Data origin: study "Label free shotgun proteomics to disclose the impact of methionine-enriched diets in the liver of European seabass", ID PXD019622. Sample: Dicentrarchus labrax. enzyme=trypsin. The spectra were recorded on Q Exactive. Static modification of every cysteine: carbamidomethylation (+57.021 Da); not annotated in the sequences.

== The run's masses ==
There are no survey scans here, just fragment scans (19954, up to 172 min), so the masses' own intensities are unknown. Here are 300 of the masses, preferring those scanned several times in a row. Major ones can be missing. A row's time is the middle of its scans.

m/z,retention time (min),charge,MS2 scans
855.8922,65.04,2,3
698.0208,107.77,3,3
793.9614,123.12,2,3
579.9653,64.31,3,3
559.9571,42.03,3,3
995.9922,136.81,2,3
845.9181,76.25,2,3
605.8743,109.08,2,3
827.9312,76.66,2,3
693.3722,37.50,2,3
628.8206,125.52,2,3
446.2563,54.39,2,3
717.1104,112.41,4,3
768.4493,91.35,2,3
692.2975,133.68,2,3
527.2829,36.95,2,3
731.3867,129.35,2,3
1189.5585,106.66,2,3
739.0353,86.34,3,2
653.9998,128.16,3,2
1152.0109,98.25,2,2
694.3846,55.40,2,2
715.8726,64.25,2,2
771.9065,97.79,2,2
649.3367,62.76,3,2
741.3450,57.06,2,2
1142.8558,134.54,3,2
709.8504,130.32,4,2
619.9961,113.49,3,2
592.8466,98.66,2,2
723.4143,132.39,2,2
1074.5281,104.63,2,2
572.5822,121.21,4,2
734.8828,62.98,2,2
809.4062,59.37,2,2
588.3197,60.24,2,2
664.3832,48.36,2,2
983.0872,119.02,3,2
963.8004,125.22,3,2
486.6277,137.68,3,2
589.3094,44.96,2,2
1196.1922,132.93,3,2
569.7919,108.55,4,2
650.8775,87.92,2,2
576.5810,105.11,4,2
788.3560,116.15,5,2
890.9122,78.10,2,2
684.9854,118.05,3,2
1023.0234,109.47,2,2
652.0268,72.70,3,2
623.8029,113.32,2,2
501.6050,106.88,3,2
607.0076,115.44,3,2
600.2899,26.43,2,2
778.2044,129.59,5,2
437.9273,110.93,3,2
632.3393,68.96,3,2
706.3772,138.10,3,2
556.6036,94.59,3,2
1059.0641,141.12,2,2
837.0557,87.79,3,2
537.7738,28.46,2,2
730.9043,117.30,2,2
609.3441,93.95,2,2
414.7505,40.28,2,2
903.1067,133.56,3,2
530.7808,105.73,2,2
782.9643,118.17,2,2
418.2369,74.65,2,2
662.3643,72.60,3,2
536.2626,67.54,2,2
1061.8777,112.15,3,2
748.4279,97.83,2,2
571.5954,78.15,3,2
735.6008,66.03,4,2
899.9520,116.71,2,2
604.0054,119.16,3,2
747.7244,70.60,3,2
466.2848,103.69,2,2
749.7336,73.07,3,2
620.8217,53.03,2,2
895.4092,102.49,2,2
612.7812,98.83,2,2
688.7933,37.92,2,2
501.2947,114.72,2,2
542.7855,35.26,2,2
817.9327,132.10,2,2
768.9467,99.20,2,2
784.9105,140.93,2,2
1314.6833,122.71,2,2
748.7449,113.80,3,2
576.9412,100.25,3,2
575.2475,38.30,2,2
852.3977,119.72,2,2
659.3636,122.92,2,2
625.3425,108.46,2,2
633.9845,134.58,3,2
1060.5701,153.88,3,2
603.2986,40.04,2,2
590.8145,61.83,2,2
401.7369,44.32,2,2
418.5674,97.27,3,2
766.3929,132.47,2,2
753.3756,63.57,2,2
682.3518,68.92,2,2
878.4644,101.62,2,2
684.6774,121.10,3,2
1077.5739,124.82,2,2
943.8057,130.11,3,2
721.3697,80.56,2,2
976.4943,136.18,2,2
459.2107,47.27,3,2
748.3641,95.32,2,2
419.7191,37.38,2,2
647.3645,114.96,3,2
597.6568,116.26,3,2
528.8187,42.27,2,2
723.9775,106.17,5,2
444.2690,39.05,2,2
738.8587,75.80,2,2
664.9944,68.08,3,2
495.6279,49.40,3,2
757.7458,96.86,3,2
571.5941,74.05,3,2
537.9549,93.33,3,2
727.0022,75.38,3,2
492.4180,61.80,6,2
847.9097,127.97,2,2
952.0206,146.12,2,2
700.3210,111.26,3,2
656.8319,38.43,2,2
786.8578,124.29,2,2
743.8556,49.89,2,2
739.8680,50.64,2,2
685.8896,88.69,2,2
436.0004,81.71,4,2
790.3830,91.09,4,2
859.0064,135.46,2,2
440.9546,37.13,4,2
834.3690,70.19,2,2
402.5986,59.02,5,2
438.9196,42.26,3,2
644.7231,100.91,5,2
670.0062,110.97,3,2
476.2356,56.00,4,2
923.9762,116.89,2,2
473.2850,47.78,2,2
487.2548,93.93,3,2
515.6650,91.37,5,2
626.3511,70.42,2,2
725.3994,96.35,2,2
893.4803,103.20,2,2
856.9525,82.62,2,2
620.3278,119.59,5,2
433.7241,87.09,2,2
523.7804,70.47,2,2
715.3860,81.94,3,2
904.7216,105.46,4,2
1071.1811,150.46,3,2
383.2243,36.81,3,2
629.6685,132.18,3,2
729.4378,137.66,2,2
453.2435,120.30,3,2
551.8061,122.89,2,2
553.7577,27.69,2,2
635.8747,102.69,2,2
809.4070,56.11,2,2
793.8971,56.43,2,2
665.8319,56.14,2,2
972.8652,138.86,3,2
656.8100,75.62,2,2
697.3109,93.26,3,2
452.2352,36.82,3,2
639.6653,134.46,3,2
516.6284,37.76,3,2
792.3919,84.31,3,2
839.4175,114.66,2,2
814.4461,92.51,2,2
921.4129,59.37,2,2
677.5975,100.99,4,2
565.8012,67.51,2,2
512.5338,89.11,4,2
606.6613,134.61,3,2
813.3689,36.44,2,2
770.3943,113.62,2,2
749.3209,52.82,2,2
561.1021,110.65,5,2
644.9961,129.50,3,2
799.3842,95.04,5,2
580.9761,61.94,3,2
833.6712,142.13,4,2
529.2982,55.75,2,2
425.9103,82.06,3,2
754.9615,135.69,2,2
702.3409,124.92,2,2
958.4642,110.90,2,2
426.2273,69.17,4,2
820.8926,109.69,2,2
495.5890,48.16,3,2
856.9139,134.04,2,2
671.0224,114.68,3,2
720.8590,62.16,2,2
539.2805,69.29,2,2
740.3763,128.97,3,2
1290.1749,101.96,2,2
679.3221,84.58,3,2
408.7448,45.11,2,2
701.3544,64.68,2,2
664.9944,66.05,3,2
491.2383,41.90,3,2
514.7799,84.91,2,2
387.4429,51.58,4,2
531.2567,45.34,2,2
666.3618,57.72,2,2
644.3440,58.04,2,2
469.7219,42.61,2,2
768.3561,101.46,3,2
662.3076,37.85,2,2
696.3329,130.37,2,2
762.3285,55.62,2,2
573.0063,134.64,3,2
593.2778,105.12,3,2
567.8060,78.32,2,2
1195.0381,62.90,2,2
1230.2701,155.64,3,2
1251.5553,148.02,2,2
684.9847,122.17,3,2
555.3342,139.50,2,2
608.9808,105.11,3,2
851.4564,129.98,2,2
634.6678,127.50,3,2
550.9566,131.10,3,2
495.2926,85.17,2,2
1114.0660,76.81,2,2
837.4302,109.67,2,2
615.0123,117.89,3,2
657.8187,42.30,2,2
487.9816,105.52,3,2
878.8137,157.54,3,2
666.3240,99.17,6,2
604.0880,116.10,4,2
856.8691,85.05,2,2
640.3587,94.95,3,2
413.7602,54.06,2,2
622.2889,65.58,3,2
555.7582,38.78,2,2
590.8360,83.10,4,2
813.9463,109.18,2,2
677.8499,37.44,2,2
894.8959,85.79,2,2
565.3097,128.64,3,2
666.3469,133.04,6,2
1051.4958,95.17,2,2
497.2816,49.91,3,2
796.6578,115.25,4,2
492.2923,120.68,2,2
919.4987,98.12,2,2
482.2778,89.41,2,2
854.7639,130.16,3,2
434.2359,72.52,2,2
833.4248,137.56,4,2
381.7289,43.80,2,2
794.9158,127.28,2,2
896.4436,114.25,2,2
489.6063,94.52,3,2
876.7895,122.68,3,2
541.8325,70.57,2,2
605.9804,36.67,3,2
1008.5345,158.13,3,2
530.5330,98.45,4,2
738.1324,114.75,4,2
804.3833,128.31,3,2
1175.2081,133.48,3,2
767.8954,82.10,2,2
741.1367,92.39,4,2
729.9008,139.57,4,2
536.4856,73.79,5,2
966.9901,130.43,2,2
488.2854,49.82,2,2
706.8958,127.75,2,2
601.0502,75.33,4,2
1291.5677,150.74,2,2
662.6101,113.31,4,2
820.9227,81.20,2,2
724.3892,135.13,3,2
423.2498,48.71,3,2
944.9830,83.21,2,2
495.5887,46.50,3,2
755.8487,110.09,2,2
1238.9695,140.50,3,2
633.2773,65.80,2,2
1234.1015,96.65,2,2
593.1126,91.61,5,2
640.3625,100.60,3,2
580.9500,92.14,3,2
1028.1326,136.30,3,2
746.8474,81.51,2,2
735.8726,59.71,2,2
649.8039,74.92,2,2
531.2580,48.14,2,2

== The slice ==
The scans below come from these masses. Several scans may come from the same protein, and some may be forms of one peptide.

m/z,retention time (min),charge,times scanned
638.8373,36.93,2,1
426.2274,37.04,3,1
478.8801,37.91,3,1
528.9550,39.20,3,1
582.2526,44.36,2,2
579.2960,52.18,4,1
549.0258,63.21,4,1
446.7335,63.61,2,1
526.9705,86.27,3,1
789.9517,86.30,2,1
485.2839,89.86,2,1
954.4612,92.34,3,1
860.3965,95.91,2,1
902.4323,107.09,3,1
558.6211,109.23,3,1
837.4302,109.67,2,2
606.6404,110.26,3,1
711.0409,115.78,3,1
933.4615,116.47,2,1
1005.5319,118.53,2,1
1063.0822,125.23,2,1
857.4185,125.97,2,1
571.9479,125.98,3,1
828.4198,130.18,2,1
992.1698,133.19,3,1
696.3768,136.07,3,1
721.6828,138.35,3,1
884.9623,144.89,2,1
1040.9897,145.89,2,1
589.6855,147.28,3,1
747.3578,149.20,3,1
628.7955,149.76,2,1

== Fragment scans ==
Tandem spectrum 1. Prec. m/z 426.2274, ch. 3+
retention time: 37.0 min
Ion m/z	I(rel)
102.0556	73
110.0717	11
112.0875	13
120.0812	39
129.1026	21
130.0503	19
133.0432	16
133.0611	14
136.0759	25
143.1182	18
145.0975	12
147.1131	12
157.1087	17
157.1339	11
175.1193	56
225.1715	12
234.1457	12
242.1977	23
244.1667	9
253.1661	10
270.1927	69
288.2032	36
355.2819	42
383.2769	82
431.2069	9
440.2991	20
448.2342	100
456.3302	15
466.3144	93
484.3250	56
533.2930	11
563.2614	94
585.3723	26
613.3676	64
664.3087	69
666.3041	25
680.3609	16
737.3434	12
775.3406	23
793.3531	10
Matches:
#1 RLLTETDCLR | 0.99
From: 3-hydroxyanthranilate 3,4-dioxygenase (HAAO, A0A8C4GEC1)
Annotation: [(448.2342, "y3"), (563.2614, "y4"), (466.3144, "b4-H2O"), (383.2769, "b3"), (102.0556, "immonium E"), (270.1927, "b2"), (664.3087, "y5"), (613.3676, "b5"), (484.3250, "b4"), (175.1193, "y1"), (355.2819, "a3"), (288.2032, "y2"), (585.3723, "a5"), (242.1977, "a2"), (775.3406, "y6-H2O"), (157.1087, "y1-H2O"), (133.0432, "immonium C(cam)"), (456.3302, "a4"), (112.0875, "immonium R-NH3"), (793.3531, "y6"), (253.1661, "b2-NH3"), (431.2069, "y3-NH3")]

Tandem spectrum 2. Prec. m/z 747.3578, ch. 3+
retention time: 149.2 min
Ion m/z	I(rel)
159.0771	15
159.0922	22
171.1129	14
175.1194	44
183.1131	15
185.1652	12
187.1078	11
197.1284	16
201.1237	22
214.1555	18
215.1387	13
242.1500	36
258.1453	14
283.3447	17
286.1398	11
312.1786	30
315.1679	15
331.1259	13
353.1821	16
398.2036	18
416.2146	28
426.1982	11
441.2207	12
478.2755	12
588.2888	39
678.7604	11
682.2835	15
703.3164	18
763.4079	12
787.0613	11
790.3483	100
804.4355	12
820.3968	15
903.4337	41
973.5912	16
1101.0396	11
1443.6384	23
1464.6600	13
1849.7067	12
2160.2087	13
Matches:
#1 TGDGLIQLYDNFISDFEHR | 0.99
From: 26S proteasome non-ATPase regulatory subunit 13 (psmd13, A0A8C4I254)
Annotation: [(790.3483, "y6"), (175.1194, "y1"), (903.4337, "y7"), (588.2888, "y4"), (242.1500, "int IQ"), (312.1786, "y2"), (201.1237, "int IS"), (703.3164, "y5"), (214.1555, "int IQ-CO"), (159.0771, "b2"), (183.1131, "int IS-H2O"), (171.1129, "int GL"), (331.1259, "b4"), (441.2207, "y3"), (426.1982, "b5-H2O"), (286.1398, "int DGL")]

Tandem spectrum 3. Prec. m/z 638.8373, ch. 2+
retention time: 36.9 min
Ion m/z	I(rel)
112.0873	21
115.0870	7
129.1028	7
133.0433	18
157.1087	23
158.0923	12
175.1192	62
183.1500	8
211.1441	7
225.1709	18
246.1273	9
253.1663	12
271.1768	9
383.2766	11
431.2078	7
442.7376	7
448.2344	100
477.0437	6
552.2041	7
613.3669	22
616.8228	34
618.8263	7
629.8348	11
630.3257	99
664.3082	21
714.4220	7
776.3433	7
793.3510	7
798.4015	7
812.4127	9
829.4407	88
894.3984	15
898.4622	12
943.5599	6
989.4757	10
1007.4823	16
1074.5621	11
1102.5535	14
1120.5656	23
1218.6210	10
The same neutral mass as scan 1, at another charge and at about the same time. Shared peaks include that scan's b3, b5, y1, y3, y5 and y6.
Matches:
#1 RLLTETDCLR | 0.99
From: 3-hydroxyanthranilate 3,4-dioxygenase (HAAO, A0A8C4GEC1)
Annotation: [(448.2344, "y3"), (630.3257, "prec-NH3 2+"), (829.4407, "b7"), (175.1192, "y1"), (157.1087, "y1-H2O"), (1120.5656, "y9"), (613.3669, "b5"), (112.0873, "immonium R-NH3"), (664.3082, "y5"), (133.0433, "immonium C(cam)"), (1007.4823, "y8"), (894.3984, "y7"), (1102.5535, "b9"), (158.0923, "y1-NH3"), (253.1663, "b2-NH3"), (1074.5621, "a9"), (629.8348, "prec-H2O 2+"), (383.2766, "b3"), (989.4757, "b8"), (812.4127, "b7-NH3"), (271.1768, "y2-NH3"), (793.3510, "y6"), (431.2078, "y3-NH3")]

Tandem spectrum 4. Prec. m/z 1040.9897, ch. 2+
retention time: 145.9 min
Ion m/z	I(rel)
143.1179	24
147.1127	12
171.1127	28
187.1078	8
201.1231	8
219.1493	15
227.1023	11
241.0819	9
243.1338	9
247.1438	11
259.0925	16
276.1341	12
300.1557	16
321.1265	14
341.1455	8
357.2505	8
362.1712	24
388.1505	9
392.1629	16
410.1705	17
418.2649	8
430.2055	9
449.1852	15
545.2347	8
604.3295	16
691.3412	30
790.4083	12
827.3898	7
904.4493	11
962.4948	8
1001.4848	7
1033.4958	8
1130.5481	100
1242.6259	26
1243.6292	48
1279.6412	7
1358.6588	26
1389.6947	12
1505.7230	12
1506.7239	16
Matches:
#1 GLEEFFDLPENWGEATVK | 0.90
From: Large ribosomal subunit protein uL29m (A0A8C4IYB7)
Annotation: [(1130.5481, "y10"), (1243.6292, "y11"), (171.1127, "b2"), (1358.6588, "y12"), (143.1179, "a2"), (410.1705, "int FFD"), (300.1557, "b3"), (259.0925, "int EE"), (604.3295, "y6"), (1506.7239, "y13 isotope"), (1505.7230, "y13"), (147.1127, "y1"), (790.4083, "y7"), (904.4493, "y8"), (227.1023, "int PE"), (243.1338, "int LE"), (241.0819, "int EE-H2O"), (341.1455, "int PEN"), (201.1231, "int TV"), (418.2649, "y4"), (1033.4958, "y9")]

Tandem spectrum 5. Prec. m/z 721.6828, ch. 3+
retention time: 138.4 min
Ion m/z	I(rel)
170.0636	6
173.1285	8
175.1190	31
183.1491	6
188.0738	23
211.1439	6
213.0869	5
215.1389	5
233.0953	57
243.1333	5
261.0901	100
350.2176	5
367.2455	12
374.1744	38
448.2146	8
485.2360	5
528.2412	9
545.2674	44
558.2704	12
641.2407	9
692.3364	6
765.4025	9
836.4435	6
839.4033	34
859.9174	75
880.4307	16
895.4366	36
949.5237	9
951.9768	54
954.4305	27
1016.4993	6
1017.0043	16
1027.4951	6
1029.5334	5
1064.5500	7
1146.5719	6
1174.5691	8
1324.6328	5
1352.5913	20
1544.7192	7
Matches:
#1 MELAPLRPWDDFFPGTDR | 0.99
From: PRA1 family protein (LOC127377516, A0A8C4GZX6)
Annotation: [(261.0901, "b2"), (859.9174, "y14 2+"), (233.0953, "a2"), (951.9768, "y16 2+"), (545.2674, "y5"), (374.1744, "b3"), (895.4366, "y15 2+"), (839.4033, "y7"), (175.1190, "y1"), (954.4305, "y8"), (1352.5913, "y11"), (367.2455, "int PLR"), (528.2412, "y5-NH3"), (765.4025, "int PLRPWD"), (448.2146, "y4"), (1016.4993, "y17 2+"), (692.3364, "y6"), (211.1439, "int PL"), (183.1491, "int PL-CO"), (1324.6328, "b11"), (243.1333, "int EL"), (215.1389, "int EL-CO")]

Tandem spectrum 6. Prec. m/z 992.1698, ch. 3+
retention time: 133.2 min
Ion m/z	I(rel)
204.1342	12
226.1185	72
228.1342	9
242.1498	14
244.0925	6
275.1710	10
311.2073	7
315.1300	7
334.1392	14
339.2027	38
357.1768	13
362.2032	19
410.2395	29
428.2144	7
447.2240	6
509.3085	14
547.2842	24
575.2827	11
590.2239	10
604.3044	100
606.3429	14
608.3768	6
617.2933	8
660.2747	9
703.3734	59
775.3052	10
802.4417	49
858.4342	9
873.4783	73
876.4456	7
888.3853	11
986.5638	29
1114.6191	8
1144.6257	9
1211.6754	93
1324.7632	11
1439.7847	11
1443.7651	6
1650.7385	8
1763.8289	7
Matches:
#1 LQDAFSTIGQSCNLDLPQIAVVGGQSAGK | 0.98
From: Dynamin-2 (dnm2a, A0A8C4EHB9)
Annotation: [(604.3044, "y7"), (1211.6754, "y13"), (873.4783, "y10"), (226.1185, "int PQ"), (703.3734, "y8"), (802.4417, "y9"), (339.2027, "int LPQ"), (410.2395, "int PQIA"), (986.5638, "y11"), (547.2842, "y6"), (362.2032, "y4"), (509.3085, "int PQIAV"), (334.1392, "int DAF"), (606.3429, "y13 2+"), (242.1498, "b2"), (357.1768, "b3"), (204.1342, "y2"), (1439.7847, "y15"), (575.2827, "b5"), (1324.7632, "y14"), (275.1710, "y3"), (858.4342, "b8-H2O"), (228.1342, "int NL"), (1114.6191, "y12"), (1650.7385, "b15"), (1763.8289, "b16"), (428.2144, "b4"), (876.4456, "b8"), (315.1300, "int QDA"), (244.0925, "int QD"), (608.3768, "int PQIAVV")]

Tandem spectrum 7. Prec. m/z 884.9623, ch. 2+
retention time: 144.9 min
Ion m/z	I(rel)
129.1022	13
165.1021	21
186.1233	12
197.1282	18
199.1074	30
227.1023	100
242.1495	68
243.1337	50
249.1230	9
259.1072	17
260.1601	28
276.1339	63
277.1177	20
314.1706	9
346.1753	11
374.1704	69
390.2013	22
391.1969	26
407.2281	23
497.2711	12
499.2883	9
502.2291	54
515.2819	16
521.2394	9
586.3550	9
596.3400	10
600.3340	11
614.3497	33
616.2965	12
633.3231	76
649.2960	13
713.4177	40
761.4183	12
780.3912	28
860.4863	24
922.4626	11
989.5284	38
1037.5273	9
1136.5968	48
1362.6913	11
Matches:
#1 LTGKDVVFEFPEFQL | 0.99
From: 40S ribosomal protein S7 (rps7, A0A8P4GIZ6)
Annotation: [(227.1023, "int PE"), (633.3231, "y5"), (374.1704, "int EFP"), (242.1495, "y2-H2O"), (276.1339, "int FQ"), (502.2291, "int PEFQ"), (243.1337, "y2-NH3"), (1136.5968, "b10"), (713.4177, "b7"), (989.5284, "b9"), (614.3497, "b6"), (199.1074, "int PE-CO"), (780.3912, "y6"), (260.1601, "y2"), (860.4863, "b8"), (407.2281, "y3"), (390.2013, "y3-NH3"), (277.1177, "int FE"), (197.1282, "b2-H2O"), (259.1072, "int FE-H2O"), (515.2819, "b5"), (616.2965, "y5-NH3"), (497.2711, "b5-H2O"), (186.1233, "int GK"), (1362.6913, "b12"), (596.3400, "b6-H2O"), (521.2394, "int FEFP"), (249.1230, "int FE-CO"), (586.3550, "a6"), (314.1706, "int DVV")]

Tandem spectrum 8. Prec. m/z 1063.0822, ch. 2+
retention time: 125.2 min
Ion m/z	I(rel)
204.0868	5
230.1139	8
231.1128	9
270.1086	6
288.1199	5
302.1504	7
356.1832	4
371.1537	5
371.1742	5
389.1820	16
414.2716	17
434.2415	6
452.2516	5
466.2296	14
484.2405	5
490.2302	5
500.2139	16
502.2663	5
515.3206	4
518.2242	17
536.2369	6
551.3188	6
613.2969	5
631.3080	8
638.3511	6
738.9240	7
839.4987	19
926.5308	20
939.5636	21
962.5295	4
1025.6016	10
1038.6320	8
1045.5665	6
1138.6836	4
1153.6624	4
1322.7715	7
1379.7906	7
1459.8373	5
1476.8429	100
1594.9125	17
Matches:
#1 ESAFTIPGPSLVSPVQTPIGK | 0.99
From: Deaminated glutathione amidase (A0A8P4GPC0)
Annotation: [(1476.8429, "y15"), (926.5308, "y9"), (839.4987, "y8"), (414.2716, "y4"), (518.2242, "b5-H2O"), (1025.6016, "y10"), (631.3080, "b6-H2O"), (230.1139, "int QT"), (1322.7715, "y13"), (738.9240, "y15 2+"), (1379.7906, "y14"), (536.2369, "b5"), (270.1086, "b3-H2O"), (551.3188, "int PGPSLV"), (288.1199, "b3"), (452.2516, "int PGPSL"), (515.3206, "y5"), (1138.6836, "y11")]

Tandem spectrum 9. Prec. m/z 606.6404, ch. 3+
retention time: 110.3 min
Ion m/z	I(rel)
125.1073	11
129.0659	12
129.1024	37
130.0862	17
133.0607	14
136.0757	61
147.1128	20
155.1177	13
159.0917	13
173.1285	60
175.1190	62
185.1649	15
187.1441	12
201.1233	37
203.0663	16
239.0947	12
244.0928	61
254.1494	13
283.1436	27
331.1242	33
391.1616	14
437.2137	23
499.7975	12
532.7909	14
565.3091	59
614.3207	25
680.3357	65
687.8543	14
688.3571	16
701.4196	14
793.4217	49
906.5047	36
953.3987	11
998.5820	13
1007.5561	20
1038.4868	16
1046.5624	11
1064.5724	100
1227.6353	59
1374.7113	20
Matches:
#1 LSDQFYGTLIDKFDR | 0.99
From: Programmed cell death protein 6 (PDCD6, E6ZID5)
Annotation: [(1064.5724, "y9"), (680.3357, "y5"), (175.1190, "y1"), (136.0757, "immonium Y"), (244.0928, "int DQ"), (173.1285, "a2"), (565.3091, "y4"), (1227.6353, "y10"), (793.4217, "y6"), (201.1233, "b2"), (906.5047, "y7"), (331.1242, "int SDQ"), (614.3207, "y10 2+"), (437.2137, "y3"), (1374.7113, "y11"), (1007.5561, "y8"), (688.3571, "y11 2+ isotope"), (203.0663, "int SD"), (391.1616, "int DQF"), (687.8543, "y11 2+"), (532.7909, "y9 2+"), (1046.5624, "y9-H2O")]

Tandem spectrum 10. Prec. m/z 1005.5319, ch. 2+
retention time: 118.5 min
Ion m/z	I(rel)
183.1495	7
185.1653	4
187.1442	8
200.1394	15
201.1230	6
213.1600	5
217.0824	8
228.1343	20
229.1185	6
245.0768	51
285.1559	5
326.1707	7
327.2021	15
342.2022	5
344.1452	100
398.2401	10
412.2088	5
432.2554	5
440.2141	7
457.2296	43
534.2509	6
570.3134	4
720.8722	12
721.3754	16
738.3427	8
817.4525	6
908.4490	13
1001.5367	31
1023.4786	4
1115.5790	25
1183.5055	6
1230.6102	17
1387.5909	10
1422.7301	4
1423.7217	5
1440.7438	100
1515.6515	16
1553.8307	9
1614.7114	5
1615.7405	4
Matches:
#1 DEVLLPLDNPSGNITGTVR | 0.99
From: Uricase (uox, A0A8C4IAE6)
Annotation: [(1440.7438, "y14"), (344.1452, "b3"), (245.0768, "b2"), (457.2296, "b4"), (1001.5367, "y10"), (1115.5790, "y11"), (228.1343, "int NI"), (1230.6102, "y12"), (721.3754, "y14 2+ isotope"), (200.1394, "int NI-CO"), (720.8722, "y14 2+"), (1553.8307, "y15"), (217.0824, "a2"), (326.1707, "int PLD"), (440.2141, "int PLDN"), (817.4525, "y8"), (229.1185, "int EV"), (201.1230, "int TV"), (1423.7217, "y14-NH3"), (432.2554, "y4"), (342.2022, "int EVL"), (285.1559, "int GNI"), (213.1600, "int VL"), (185.1653, "int VL-CO"), (570.3134, "b5"), (1422.7301, "y14-H2O")]

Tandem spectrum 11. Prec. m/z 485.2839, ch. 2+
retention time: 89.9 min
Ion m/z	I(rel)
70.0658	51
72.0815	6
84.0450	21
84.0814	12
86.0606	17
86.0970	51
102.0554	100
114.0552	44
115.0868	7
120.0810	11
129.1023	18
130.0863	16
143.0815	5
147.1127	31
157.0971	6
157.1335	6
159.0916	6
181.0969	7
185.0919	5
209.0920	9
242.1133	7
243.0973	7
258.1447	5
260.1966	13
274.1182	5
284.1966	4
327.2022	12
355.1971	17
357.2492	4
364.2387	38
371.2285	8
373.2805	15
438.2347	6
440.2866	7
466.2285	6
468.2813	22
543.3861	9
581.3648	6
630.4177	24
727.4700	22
Matches:
#1 [Acetyl]-AEPSGILIK | 0.99
From: Dihydropyrimidinase (A0A8C4F8V0)
Annotation: [(102.0554, "immonium E"), (86.0970, "immonium L/I"), (70.0658, "immonium P"), (114.0552, "b1"), (364.2387, "y7 2+"), (147.1127, "y1"), (630.4177, "y6"), (468.2813, "int PSGIL"), (727.4700, "y7"), (84.0450, "immonium E-H2O"), (129.1023, "y1-H2O"), (86.0606, "a1"), (355.1971, "int PSGI"), (130.0863, "y1-NH3"), (373.2805, "y3"), (260.1966, "y2"), (84.0814, "immonium K-NH3"), (543.3861, "y5"), (371.2285, "int SGIL"), (242.1133, "int PSG"), (243.0973, "b2"), (157.0971, "int PS-CO"), (581.3648, "int PSGILI"), (185.0919, "int PS"), (258.1447, "int SGI"), (284.1966, "int GIL")]

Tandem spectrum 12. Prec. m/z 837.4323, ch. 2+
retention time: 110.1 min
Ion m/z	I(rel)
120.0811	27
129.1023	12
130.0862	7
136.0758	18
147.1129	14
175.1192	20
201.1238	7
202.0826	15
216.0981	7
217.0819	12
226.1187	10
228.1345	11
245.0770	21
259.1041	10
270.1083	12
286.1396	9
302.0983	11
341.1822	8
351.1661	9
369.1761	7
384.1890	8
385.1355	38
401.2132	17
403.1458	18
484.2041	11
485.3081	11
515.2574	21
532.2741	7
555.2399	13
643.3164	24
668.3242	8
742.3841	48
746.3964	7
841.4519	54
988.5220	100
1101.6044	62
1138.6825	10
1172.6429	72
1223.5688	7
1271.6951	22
Matches:
#1 DEGTVALFVVQNPER | 0.99
From: 3-hydroxyanthranilate 3,4-dioxygenase (HAAO, A0A8C4GEC1)
Annotation: [(988.5220, "y8"), (1172.6429, "y10"), (1101.6044, "y9"), (841.4519, "y7"), (742.3841, "y6"), (385.1355, "b4-H2O"), (120.0811, "immonium F"), (643.3164, "y5"), (245.0770, "b2"), (515.2574, "y4"), (175.1192, "y1"), (403.1458, "b4"), (401.2132, "y3"), (555.2399, "b6-H2O"), (217.0819, "a2"), (484.2041, "b5-H2O"), (302.0983, "b3"), (228.1345, "int VQ"), (384.1890, "y3-NH3"), (668.3242, "b7-H2O"), (201.1238, "int TV")]

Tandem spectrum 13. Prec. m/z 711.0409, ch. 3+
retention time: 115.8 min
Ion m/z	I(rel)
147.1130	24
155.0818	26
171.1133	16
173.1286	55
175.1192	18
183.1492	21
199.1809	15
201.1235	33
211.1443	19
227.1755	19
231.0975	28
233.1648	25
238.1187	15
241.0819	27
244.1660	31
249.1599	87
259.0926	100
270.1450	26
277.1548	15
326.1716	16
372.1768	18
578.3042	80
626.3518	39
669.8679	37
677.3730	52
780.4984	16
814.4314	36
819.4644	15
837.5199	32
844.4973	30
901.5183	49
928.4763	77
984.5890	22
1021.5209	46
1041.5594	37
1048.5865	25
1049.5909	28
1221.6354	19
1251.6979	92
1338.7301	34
Matches:
#1 LYGPTNFSPIINHVAQFGR | 0.99
From: Copine-3 (LOC127369596, A0A8C4H6K2)
Annotation: [(1251.6979, "y11"), (249.1599, "a2"), (578.3042, "y5"), (928.4763, "y8"), (677.3730, "y6"), (626.3518, "y11 2+"), (1041.5594, "y9"), (669.8679, "y12 2+"), (814.4314, "y7"), (1338.7301, "y12"), (155.0818, "int GP"), (183.1492, "int PI-CO"), (211.1443, "int PI"), (227.1755, "int II"), (175.1192, "y1"), (171.1133, "int VA"), (277.1548, "b2"), (199.1809, "int II-CO")]

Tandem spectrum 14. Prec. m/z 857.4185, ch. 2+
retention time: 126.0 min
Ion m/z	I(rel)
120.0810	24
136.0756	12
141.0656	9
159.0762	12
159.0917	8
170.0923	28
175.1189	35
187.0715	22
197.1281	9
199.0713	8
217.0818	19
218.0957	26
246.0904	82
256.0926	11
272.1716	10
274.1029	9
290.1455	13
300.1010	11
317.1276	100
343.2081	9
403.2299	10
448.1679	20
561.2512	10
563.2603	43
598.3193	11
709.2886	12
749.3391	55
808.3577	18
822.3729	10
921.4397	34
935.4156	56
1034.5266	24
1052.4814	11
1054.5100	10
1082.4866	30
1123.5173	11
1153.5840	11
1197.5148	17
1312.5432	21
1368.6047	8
Matches:
#1 NMAMLVEQQAHDILT | 0.99
From: 26S proteasome non-ATPase regulatory subunit 13 (psmd13, A0A8C4I254)
Annotation: [(317.1276, "b3"), (246.0904, "b2"), (218.0957, "a2"), (448.1679, "b4"), (1153.5840, "y10"), (300.1010, "b3-NH3"), (598.3193, "y5"), (1054.5100, "y9"), (561.2512, "b5"), (1368.6047, "b12")]
Further peaks fit a co-eluting peptide: GESEDDFWWCIDR [z=2] - y1 175.1189, b2 187.0715, b3 274.1029, y2 290.1455, y3 403.2299, y4 563.2603, y5 749.3391, y6 935.4156, y7 1082.4866, y8 1197.5148, y9 1312.5432

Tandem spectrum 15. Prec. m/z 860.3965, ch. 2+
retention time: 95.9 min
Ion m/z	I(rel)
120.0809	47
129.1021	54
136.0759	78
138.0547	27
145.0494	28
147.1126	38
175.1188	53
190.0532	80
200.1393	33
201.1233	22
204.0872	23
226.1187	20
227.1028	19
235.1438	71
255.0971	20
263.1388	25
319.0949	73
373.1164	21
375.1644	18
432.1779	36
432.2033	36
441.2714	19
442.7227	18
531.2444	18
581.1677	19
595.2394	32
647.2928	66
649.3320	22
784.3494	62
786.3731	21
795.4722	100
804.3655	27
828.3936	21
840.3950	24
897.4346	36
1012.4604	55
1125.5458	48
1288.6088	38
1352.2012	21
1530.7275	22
Matches: no reliable match

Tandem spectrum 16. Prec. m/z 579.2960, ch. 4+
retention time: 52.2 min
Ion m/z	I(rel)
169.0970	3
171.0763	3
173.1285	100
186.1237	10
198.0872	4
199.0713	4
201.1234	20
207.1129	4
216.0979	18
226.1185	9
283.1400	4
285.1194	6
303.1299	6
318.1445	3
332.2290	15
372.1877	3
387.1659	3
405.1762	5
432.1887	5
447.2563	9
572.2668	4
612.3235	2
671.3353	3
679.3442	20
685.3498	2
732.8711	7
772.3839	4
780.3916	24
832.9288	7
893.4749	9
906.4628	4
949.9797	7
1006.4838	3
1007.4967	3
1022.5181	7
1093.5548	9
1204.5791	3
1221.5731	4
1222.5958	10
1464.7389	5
Matches: no confident match

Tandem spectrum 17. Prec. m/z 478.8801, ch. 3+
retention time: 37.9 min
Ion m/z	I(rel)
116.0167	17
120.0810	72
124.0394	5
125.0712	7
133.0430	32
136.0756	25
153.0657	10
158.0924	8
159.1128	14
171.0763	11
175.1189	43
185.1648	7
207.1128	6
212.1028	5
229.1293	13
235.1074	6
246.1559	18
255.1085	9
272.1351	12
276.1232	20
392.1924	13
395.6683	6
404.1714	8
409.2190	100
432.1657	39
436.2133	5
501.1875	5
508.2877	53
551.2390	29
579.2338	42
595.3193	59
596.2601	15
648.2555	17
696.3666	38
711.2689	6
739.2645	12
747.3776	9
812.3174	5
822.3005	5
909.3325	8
Matches:
#1 DRCFCTSVYAR | 0.99
From: Uricase (uox, A0A8C4IAE6)
Annotation: [(409.2190, "y3"), (120.0810, "immonium F"), (595.3193, "y5"), (508.2877, "y4"), (175.1189, "y1"), (579.2338, "b4"), (432.1657, "b3"), (696.3666, "y6"), (133.0430, "immonium C(cam)"), (551.2390, "a4"), (136.0756, "immonium Y"), (246.1559, "y2"), (392.1924, "y3-NH3"), (229.1293, "y2-NH3"), (272.1351, "b2"), (739.2645, "b5"), (255.1085, "b2-NH3"), (404.1714, "a3"), (158.0924, "y1-NH3"), (909.3325, "b7-H2O"), (235.1074, "int YA"), (711.2689, "a5"), (207.1128, "int YA-CO"), (822.3005, "b6-H2O")]

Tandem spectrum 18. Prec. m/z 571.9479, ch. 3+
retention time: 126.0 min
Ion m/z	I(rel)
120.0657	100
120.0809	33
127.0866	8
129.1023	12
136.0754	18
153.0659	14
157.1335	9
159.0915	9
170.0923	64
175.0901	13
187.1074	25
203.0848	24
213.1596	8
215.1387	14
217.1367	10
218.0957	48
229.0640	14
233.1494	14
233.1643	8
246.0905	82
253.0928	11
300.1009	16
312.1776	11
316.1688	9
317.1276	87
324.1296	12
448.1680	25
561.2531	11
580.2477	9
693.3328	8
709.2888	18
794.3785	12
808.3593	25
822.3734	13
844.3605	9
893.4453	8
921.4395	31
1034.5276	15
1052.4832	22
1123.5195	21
The same neutral mass as scan 14, in a different charge state and at about the same time. The peaks in common include that scan's b2, b3, b4 and b5.
Matches:
#1 NMAMLVEQQAHDILT | 0.90
From: 26S proteasome non-ATPase regulatory subunit 13 (psmd13, A0A8C4I254)
Annotation: [(120.0657, "y1"), (317.1276, "b3"), (246.0905, "b2"), (218.0957, "a2"), (448.1680, "b4"), (203.0848, "int MA"), (300.1009, "b3-NH3"), (229.0640, "b2-NH3"), (215.1387, "y2-H2O"), (233.1494, "y2"), (175.0901, "int MA-CO"), (324.1296, "int AHD"), (561.2531, "b5"), (253.0928, "int HD"), (316.1688, "int AML"), (213.1596, "int LV")]

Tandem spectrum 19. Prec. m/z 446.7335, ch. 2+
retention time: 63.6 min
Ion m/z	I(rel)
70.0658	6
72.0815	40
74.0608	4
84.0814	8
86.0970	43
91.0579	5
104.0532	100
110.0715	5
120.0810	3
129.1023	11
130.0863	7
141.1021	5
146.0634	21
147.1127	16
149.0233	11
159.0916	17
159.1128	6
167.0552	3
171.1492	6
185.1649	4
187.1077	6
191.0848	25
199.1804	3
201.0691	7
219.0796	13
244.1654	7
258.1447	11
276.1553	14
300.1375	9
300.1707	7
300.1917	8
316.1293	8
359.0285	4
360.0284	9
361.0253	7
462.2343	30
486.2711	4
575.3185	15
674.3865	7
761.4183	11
Matches:
#1 MSVIWEK | 0.99
From: Dihydropyrimidinase (A0A8C4F8V0)
Annotation: [(104.0532, "immonium M"), (86.0970, "immonium L/I"), (72.0815, "immonium V"), (462.2343, "y3"), (191.0848, "a2"), (159.0916, "immonium W"), (147.1127, "y1"), (575.3185, "y4"), (276.1553, "y2"), (219.0796, "b2"), (258.1447, "y2-H2O"), (129.1023, "y1-H2O"), (761.4183, "y6"), (300.1375, "b3-H2O"), (84.0814, "immonium K-NH3"), (316.1293, "int WE"), (300.1917, "int SVI"), (130.0863, "y1-NH3"), (300.1707, "int IW"), (201.0691, "b2-H2O"), (674.3865, "y5"), (187.1077, "int SV"), (159.1128, "int SV-CO"), (486.2711, "int SVIW")]

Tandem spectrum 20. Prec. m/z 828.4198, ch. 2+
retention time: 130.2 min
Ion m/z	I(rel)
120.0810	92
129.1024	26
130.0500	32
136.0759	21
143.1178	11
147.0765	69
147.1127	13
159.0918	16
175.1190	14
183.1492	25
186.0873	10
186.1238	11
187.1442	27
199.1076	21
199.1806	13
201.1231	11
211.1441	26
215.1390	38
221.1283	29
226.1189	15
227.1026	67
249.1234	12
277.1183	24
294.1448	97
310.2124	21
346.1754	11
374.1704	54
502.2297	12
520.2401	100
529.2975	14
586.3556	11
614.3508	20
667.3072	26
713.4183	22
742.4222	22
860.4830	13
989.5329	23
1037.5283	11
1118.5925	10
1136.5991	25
Compared with scan 7, this peptide measures about 113.09 Da lighter. Recurring here: that scan's b6, b7, b8, b9 and b10. Moved by the same mass: scan 7's y2 to 147.0765 (y1 here), y3 to 294.1448 (y2 here), y5 to 520.2401 (y4 here), y6 to 667.3072 (y5 here).
Matches:
#1 LTGKDVVFEFPEFQ | 0.99
From: 40S ribosomal protein S7 (rps7, A0A8P4GIZ6)
Annotation: [(520.2401, "y4"), (294.1448, "y2"), (120.0810, "immonium F"), (147.0765, "y1"), (227.1026, "int PE"), (374.1704, "int EFP"), (215.1390, "b2"), (130.0500, "y1-NH3"), (187.1442, "a2"), (667.3072, "y5"), (1136.5991, "b10"), (277.1183, "y2-NH3"), (989.5329, "b9"), (713.4183, "b7"), (199.1076, "int PE-CO"), (614.3508, "b6"), (860.4830, "b8"), (502.2297, "y4-H2O"), (186.1238, "int GK"), (586.3556, "a6"), (1118.5925, "b10-H2O")]

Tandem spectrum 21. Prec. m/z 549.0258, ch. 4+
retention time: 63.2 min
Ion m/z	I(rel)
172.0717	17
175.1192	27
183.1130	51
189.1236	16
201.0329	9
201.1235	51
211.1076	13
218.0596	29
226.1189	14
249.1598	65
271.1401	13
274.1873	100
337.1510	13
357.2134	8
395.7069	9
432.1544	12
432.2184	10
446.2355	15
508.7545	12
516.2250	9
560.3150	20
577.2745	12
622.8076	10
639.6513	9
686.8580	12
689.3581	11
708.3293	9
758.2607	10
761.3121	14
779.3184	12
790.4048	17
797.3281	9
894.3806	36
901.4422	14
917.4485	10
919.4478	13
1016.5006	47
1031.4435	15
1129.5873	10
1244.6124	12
Matches:
#1 YLGCVDIKDLPETEKQER | 0.99
From: 26S proteasome non-ATPase regulatory subunit 13 (psmd13, A0A8C4I254)
Annotation: [(249.1598, "a2"), (1016.5006, "y8"), (175.1192, "y1"), (560.3150, "y4"), (790.4048, "y6"), (901.4422, "y7-H2O"), (919.4478, "y7"), (686.8580, "y11 2+"), (432.1544, "int GCVD"), (508.7545, "y8 2+"), (1244.6124, "y10"), (689.3581, "y5"), (622.8076, "y10 2+"), (1129.5873, "y9"), (432.2184, "y3"), (395.7069, "y6 2+"), (639.6513, "y16 3+"), (357.2134, "int DIK")]

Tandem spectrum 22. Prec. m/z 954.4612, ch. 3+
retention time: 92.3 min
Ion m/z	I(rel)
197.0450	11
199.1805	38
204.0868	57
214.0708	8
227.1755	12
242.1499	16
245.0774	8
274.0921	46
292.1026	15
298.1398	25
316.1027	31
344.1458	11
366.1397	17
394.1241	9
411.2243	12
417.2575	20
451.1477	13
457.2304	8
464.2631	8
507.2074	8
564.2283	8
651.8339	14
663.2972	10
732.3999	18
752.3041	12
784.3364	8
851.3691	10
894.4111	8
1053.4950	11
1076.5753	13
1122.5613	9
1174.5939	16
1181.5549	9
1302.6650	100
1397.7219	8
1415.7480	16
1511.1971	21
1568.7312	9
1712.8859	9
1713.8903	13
Matches:
#1 LIDDYGVEDEPAELPEGSSLTVDNKR | 0.90
From: Purine-rich element binding protein Aa (puraa, A0A8P4FY11)
Annotation: [(1302.6650, "y12"), (199.1805, "a2"), (298.1398, "int EPA"), (417.2575, "y3"), (732.3999, "y6"), (1415.7480, "y13"), (651.8339, "y12 2+"), (1076.5753, "y10"), (1713.8903, "y16 isotope"), (451.1477, "int DDYG"), (227.1755, "b2"), (411.2243, "int PAEL"), (344.1458, "int IDD"), (1712.8859, "y16"), (394.1241, "int DDY"), (457.2304, "b4"), (507.2074, "int IDDY")]

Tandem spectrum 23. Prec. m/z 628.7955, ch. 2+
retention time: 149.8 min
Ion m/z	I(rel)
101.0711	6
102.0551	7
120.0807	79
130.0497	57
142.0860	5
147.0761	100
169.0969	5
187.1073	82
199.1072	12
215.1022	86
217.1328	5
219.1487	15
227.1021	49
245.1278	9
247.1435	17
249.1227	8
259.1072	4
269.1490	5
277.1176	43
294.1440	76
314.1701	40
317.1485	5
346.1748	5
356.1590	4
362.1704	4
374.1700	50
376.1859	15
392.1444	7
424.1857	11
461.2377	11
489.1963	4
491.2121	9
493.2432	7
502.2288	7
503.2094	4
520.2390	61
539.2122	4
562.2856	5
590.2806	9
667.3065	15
Compared with scan 20, this peptide measures about 399.25 Da lighter. Shared peaks include that scan's y1, y2, y4 and y5. Moved by the same mass: that scan's b6 to 215.1022 (b2 here), b7 to 314.1701 (b3 here), b8 to 461.2377 (b4 here), b9 to 590.2806 (b5 here).
Matches:
#1 DVVFEFPEFQ | 0.99
From: 40S ribosomal protein S7 (rps7, A0A8P4GIZ6)
Annotation: [(147.0761, "y1"), (215.1022, "b2"), (187.1073, "a2"), (120.0807, "immonium F"), (294.1440, "y2"), (520.2390, "y4"), (130.0497, "y1-NH3"), (374.1700, "int EFP"), (227.1021, "int PE"), (277.1176, "y2-NH3"), (314.1701, "b3"), (247.1435, "int VF"), (376.1859, "int VFE"), (219.1487, "int VF-CO"), (667.3065, "y5"), (199.1072, "int PE-CO"), (461.2377, "b4"), (424.1857, "int FEF"), (245.1278, "int FP"), (590.2806, "b5"), (502.2288, "y4-H2O"), (102.0551, "immonium E"), (101.0711, "immonium Q"), (217.1328, "int FP-CO"), (562.2856, "a5"), (356.1590, "int EFP-H2O"), (503.2094, "y4-NH3")]

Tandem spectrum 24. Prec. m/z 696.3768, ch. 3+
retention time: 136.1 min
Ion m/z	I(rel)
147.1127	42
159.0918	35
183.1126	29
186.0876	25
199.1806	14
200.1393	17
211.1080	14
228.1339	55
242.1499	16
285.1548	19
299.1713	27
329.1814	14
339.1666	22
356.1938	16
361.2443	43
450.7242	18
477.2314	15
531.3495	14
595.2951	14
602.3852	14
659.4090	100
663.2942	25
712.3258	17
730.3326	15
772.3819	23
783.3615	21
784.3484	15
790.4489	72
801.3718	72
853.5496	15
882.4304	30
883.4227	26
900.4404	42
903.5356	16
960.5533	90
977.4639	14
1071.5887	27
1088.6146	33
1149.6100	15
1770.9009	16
Matches:
#1 QVQSTGEAVVQGLMGAAVTLK | 0.99
From: Ubiquinone biosynthesis protein (coq9, A0A8C4GNW8)
Annotation: [(659.4090, "y7"), (960.5533, "y10"), (801.3718, "b8"), (790.4489, "y8"), (228.1339, "b2"), (361.2443, "y3"), (900.4404, "b9"), (147.1127, "y1"), (1088.6146, "y11"), (882.4304, "b9-H2O"), (1071.5887, "y11-NH3"), (299.1713, "int QGL"), (883.4227, "b9-NH3"), (186.0876, "int QG"), (339.1666, "b3-NH3"), (783.3615, "b8-H2O"), (285.1548, "int VQG"), (200.1393, "a2"), (712.3258, "b7-H2O"), (356.1938, "b3"), (903.5356, "y9"), (242.1499, "int AAV"), (730.3326, "b7"), (784.3484, "b8-NH3"), (211.1080, "b2-NH3"), (531.3495, "y5"), (602.3852, "y6")]

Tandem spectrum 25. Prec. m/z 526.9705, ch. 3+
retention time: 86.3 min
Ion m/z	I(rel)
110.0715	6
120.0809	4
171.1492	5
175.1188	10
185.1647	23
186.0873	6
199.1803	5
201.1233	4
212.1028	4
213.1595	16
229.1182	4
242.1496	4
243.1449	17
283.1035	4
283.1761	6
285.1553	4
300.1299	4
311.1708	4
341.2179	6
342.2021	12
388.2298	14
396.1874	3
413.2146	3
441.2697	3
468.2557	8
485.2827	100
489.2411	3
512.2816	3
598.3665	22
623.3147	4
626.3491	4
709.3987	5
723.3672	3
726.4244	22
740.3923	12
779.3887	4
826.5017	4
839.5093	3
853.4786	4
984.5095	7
Matches:
#1 IVEVGQNLQIPGGVR | 0.99
From: Dihydropyrimidinase (A0A8C4F8V0)
Annotation: [(485.2827, "y5"), (185.1647, "a2"), (598.3665, "y6"), (726.4244, "y7"), (243.1449, "y5 2+"), (213.1595, "b2"), (388.2298, "y4"), (342.2021, "b3"), (740.3923, "b7"), (175.1188, "y1"), (468.2557, "y5-NH3"), (186.0873, "int GQ"), (709.3987, "y7-NH3"), (311.1708, "int PGGV"), (212.1028, "int PGG"), (626.3491, "b6"), (853.4786, "b8"), (285.1553, "int VGQ"), (242.1496, "int LQ"), (300.1299, "int GQN"), (229.1182, "int VE"), (201.1233, "int VE-CO"), (413.2146, "int GQNL"), (723.3672, "b7-NH3"), (441.2697, "b4"), (839.5093, "y8")]

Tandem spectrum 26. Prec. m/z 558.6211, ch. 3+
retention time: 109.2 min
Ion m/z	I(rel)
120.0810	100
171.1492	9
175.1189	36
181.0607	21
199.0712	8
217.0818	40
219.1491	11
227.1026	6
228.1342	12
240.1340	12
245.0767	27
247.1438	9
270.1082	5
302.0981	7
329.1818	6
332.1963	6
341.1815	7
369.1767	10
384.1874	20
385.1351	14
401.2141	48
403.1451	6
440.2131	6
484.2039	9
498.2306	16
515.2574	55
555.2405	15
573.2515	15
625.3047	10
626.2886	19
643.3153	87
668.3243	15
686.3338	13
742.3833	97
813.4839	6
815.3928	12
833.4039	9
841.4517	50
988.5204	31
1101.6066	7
Same neutral mass as scan 12, at another charge. The peaks in common include scan 12's y1, y3, y4, y5, y6, y7, y8 and y9.
Matches:
#1 DEGTVALFVVQNPER | 0.99
From: 3-hydroxyanthranilate 3,4-dioxygenase (HAAO, A0A8C4GEC1)
Annotation: [(120.0810, "immonium F"), (742.3833, "y6"), (643.3153, "y5"), (515.2574, "y4"), (841.4517, "y7"), (401.2141, "y3"), (217.0818, "a2"), (175.1189, "y1"), (988.5204, "y8"), (245.0767, "b2"), (384.1874, "y3-NH3"), (626.2886, "y5-NH3"), (498.2306, "y4-NH3"), (668.3243, "b7-H2O"), (573.2515, "b6"), (555.2405, "b6-H2O"), (385.1351, "b4-H2O"), (686.3338, "b7"), (228.1342, "int VQ"), (815.3928, "b8-H2O"), (219.1491, "int FV-CO"), (625.3047, "y5-H2O"), (247.1438, "int FV"), (484.2039, "b5-H2O"), (833.4039, "b8"), (302.0981, "b3"), (1101.6066, "y9"), (332.1963, "int ALF"), (329.1818, "int GTVA"), (403.1451, "b4"), (227.1026, "int PE")]

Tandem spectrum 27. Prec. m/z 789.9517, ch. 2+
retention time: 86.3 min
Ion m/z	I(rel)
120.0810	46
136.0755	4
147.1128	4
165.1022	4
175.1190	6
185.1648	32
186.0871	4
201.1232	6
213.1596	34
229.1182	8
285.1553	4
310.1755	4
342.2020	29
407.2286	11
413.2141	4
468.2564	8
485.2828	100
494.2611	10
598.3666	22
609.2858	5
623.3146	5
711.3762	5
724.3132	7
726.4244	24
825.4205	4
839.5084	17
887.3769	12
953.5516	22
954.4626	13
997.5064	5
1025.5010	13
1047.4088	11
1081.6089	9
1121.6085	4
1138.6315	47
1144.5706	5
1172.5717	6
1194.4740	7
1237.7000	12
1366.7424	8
The same neutral mass as scan 25, at another charge and at about the same time. The peaks in common include that scan's b2, b3, y1, y5, y6, y7 and y8.
Matches:
#1 IVEVGQNLQIPGGVR | 0.99
From: Dihydropyrimidinase (A0A8C4F8V0)
Annotation: [(485.2828, "y5"), (1138.6315, "y11"), (213.1596, "b2"), (185.1648, "a2"), (342.2020, "b3"), (726.4244, "y7"), (953.5516, "y9"), (598.3666, "y6"), (839.5084, "y8"), (1237.7000, "y12"), (1081.6089, "y10"), (1366.7424, "y13"), (468.2564, "y5-NH3"), (229.1182, "int VE"), (201.1232, "int VE-CO"), (175.1190, "y1"), (1121.6085, "y11-NH3"), (285.1553, "int VGQ"), (186.0871, "int GQ"), (413.2141, "int GQNL")]
Further peaks fit a co-eluting peptide: ERPQTVGGEAFFCYDDSPYK [z=3] - y1 147.1128, y2 310.1755, y3 407.2286, y4 494.2611, y5 609.2858, b6 711.3762, y6 724.3132, b8 825.4205, y7 887.3769, b9 954.4626, b10 1025.5010, y8 1047.4088, b11 1172.5717, y9 1194.4740

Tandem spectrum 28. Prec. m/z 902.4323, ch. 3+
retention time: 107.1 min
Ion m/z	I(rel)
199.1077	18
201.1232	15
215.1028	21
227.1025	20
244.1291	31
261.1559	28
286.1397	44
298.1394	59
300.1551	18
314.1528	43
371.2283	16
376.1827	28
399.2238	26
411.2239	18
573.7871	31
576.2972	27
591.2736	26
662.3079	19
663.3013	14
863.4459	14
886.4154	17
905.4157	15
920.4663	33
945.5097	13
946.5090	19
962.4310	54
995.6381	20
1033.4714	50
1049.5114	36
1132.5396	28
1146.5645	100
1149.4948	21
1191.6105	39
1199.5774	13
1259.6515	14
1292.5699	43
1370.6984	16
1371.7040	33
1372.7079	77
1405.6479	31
Relative to scan 22, the neutral mass is about 156.09 Da lighter. Shifted by that mass, divided by the ion's charge: scan 22's y12 to 1146.5645 (y11 here), y12 2+ to 573.7871 (y11 2+ here), y13 to 1259.6515 (y12 here).
Matches:
#1 LIDDYGVEDEPAELPEGSSLTVDNK | 0.90
From: Purine-rich element binding protein Aa (puraa, A0A8P4FY11)
Annotation: [(1146.5645, "y11"), (298.1394, "int EPA"), (286.1397, "int GVE"), (1049.5114, "y10"), (920.4663, "y9"), (244.1291, "y2-NH3"), (573.7871, "y11 2+"), (261.1559, "y2"), (376.1827, "y3"), (576.2972, "y5"), (1149.4948, "b10"), (411.2239, "int PAEL"), (863.4459, "y8"), (1259.6515, "y12")]

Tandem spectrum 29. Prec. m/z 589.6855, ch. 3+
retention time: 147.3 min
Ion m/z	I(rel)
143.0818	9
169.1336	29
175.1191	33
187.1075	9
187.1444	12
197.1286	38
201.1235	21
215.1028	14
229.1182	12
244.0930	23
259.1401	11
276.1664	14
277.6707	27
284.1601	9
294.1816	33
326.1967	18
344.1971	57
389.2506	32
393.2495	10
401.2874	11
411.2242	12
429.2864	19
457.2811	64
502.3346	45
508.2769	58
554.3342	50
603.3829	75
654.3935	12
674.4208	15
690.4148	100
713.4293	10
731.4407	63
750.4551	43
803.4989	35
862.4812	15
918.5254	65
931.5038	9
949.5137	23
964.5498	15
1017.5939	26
Matches:
#1 PVFIPPVVDLSTLITR | 0.99
From: Bifunctional coenzyme A synthase (COASY, E6ZHF6)
Annotation: [(690.4148, "y6"), (603.3829, "y5"), (918.5254, "y8"), (457.2811, "b4"), (508.2769, "int PPVVD"), (344.1971, "b3"), (554.3342, "b5"), (502.3346, "y4"), (750.4551, "b7"), (197.1286, "b2"), (803.4989, "y7"), (294.1816, "int PPV"), (175.1191, "y1"), (389.2506, "y3"), (169.1336, "a2"), (1017.5939, "y9"), (201.1235, "int LS"), (429.2864, "a4"), (964.5498, "b9"), (215.1028, "int VD"), (276.1664, "y2"), (229.1182, "int DL"), (411.2242, "int PVVD"), (259.1401, "y2-NH3"), (393.2495, "y7-H2O 2+"), (187.1075, "int VD-CO")]

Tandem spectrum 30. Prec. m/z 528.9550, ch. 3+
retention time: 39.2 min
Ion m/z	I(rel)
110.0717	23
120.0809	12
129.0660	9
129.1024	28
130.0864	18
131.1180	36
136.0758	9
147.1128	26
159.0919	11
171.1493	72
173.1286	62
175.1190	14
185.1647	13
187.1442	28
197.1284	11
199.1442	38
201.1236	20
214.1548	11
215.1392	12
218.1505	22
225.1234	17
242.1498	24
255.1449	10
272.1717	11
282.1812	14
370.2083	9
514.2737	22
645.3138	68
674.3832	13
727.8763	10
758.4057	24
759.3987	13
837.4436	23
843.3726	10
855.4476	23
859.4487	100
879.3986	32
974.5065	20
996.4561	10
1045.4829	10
Matches:
#1 LQQIQHYTNQLAK | 0.99
From: Syntaxin-12 (LOC127372022, A0A8P4KF72)
Annotation: [(129.1024, "y1-H2O"), (147.1128, "y1"), (242.1498, "b2"), (110.0717, "immonium H"), (837.4436, "y7"), (218.1505, "y2"), (201.1236, "y2-NH3"), (974.5065, "y8"), (130.0864, "y1-NH3"), (225.1234, "b2-NH3"), (674.3832, "y6"), (214.1548, "a2"), (727.8763, "y12-NH3 2+"), (370.2083, "b3"), (136.0758, "immonium Y")]

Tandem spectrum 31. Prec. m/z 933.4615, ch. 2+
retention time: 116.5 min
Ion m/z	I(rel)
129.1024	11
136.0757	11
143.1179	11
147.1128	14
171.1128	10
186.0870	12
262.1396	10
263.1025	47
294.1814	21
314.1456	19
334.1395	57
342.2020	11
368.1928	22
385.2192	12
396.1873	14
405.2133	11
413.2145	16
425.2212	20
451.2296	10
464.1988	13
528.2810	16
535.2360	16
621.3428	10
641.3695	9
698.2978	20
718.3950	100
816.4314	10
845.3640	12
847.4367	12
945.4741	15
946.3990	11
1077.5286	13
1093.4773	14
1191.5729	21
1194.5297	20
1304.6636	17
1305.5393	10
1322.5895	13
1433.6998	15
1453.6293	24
Matches:
#1 FDAVELNTEEPPMVFK | 0.90
From: Ubiquitin carboxyl-terminal hydrolase (A0A8C4E475)
Annotation: [(718.3950, "y6"), (334.1395, "b3"), (263.1025, "b2"), (1191.5729, "y10"), (294.1814, "y2"), (425.2212, "int PPMV"), (1304.6636, "y11"), (1433.6998, "y12"), (147.1128, "y1"), (1077.5286, "y9"), (847.4367, "y7"), (342.2020, "int VEL"), (129.1024, "y1-H2O"), (143.1179, "int AV-CO"), (621.3428, "y5"), (171.1128, "int AV")]

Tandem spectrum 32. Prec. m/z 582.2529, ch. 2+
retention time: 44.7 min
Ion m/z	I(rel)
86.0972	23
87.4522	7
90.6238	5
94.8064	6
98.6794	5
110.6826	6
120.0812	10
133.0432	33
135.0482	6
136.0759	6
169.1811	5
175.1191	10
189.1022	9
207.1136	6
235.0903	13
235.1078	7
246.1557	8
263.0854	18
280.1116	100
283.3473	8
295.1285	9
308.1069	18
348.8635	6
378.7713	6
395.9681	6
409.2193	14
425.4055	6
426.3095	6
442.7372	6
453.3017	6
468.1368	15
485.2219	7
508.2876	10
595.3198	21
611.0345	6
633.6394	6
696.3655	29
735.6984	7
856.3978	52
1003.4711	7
Relative to scan 17, this peptide measures about 271.13 Da lighter. Recurring here: that scan's y1, y2, y3, y4, y5 and y6. Shifted by that mass: scan 17's b4 to 308.1069 (b2 here), b5 to 468.1368 (b3 here).
Matches:
#1 CFCTSVYAR | 0.99
From: Uricase (uox, A0A8C4IAE6)
Annotation: [(280.1116, "a2"), (856.3978, "y7"), (133.0432, "a1"), (696.3655, "y6"), (595.3198, "y5"), (308.1069, "b2"), (468.1368, "b3"), (409.2193, "y3"), (508.2876, "y4"), (175.1191, "y1"), (120.0812, "immonium F"), (246.1557, "y2"), (235.1078, "int YA"), (1003.4711, "y8"), (136.0759, "immonium Y"), (207.1136, "int YA-CO")]

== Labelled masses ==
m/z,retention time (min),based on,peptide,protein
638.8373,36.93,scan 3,RLLTETDCLR,HAAO
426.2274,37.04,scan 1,RLLTETDCLR,HAAO
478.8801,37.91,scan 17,DRCFCTSVYAR,uox
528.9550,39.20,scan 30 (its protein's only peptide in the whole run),LQQIQHYTNQLAK,Syntaxin-12 (A0A8P4KF72) (rests on one peptide)
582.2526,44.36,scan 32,CFCTSVYAR,uox
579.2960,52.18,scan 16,not assigned,-
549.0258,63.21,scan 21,YLGCVDIKDLPETEKQER,psmd13
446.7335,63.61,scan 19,MSVIWEK,Dihydropyrimidinase (A0A8C4F8V0)
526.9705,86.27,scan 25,IVEVGQNLQIPGGVR,Dihydropyrimidinase (A0A8C4F8V0)
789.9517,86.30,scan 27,IVEVGQNLQIPGGVR,Dihydropyrimidinase (A0A8C4F8V0)
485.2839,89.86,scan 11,[Acetyl]-AEPSGILIK,Dihydropyrimidinase (A0A8C4F8V0)
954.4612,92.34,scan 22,LIDDYGVEDEPAELPEGSSLTVDNKR,puraa
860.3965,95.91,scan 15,not assigned,-
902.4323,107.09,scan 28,LIDDYGVEDEPAELPEGSSLTVDNK,puraa
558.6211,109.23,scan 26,DEGTVALFVVQNPER,HAAO
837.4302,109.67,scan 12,DEGTVALFVVQNPER,HAAO
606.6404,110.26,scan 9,LSDQFYGTLIDKFDR,PDCD6
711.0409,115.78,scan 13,LYGPTNFSPIINHVAQFGR,Copine-3 (A0A8C4H6K2)
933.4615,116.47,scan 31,FDAVELNTEEPPMVFK,Ubiquitin carboxyl-terminal hydrolase (A0A8C4E475)
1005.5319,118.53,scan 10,DEVLLPLDNPSGNITGTVR,uox
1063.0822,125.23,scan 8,ESAFTIPGPSLVSPVQTPIGK,Deaminated glutathione amidase (A0A8P4GPC0)
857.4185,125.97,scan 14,NMAMLVEQQAHDILT,psmd13
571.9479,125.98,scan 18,NMAMLVEQQAHDILT,psmd13
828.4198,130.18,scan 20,LTGKDVVFEFPEFQ,rps7
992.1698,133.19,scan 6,LQDAFSTIGQSCNLDLPQIAVVGGQSAGK,dnm2a
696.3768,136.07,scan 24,QVQSTGEAVVQGLMGAAVTLK,coq9
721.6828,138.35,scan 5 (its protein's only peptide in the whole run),MELAPLRPWDDFFPGTDR,PRA1 family protein (A0A8C4GZX6) (rests on one peptide)
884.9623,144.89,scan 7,LTGKDVVFEFPEFQL,rps7
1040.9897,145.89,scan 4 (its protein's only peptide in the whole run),GLEEFFDLPENWGEATVK,Large ribosomal subunit protein uL29m (A0A8C4IYB7) (rests on one peptide)
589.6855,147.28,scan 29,PVFIPPVVDLSTLITR,COASY
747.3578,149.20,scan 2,TGDGLIQLYDNFISDFEHR,psmd13
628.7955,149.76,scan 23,DVVFEFPEFQ,rps7

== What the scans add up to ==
- Scans 1, 3, 12 and 26: 2 peptides of 3-hydroxyanthranilate 3,4-dioxygenase (HAAO, A0A8C4GEC1). These scans cover residues 111-120 and 270-284 of its 287 residues.
- Scans 2, 14, 18 and 21: 3 peptides of 26S proteasome non-ATPase regulatory subunit 13 (psmd13, A0A8C4I254). These scans cover residues 54-72, 181-198 and 366-380 of its 380 residues.
- Scans 7, 20 and 23: 3 peptides of 40S ribosomal protein S7 (rps7, A0A8P4GIZ6). These scans cover residues 180-194 of its 194 residues.
- Scans 10, 17 and 32: 3 peptides of Uricase (uox, A0A8C4IAE6). These scans cover residues 181-191 and 274-292 of its 299 residues.
- Scans 11, 19, 25 and 27: 3 peptides of Dihydropyrimidinase (A0A8C4F8V0). These scans cover residues 2-10, 32-46 and 352-358 of its 528 residues.
- Scans 22 and 28: 2 peptides of Purine-rich element binding protein Aa (puraa, A0A8P4FY11). These scans cover residues 183-208 of its 285 residues.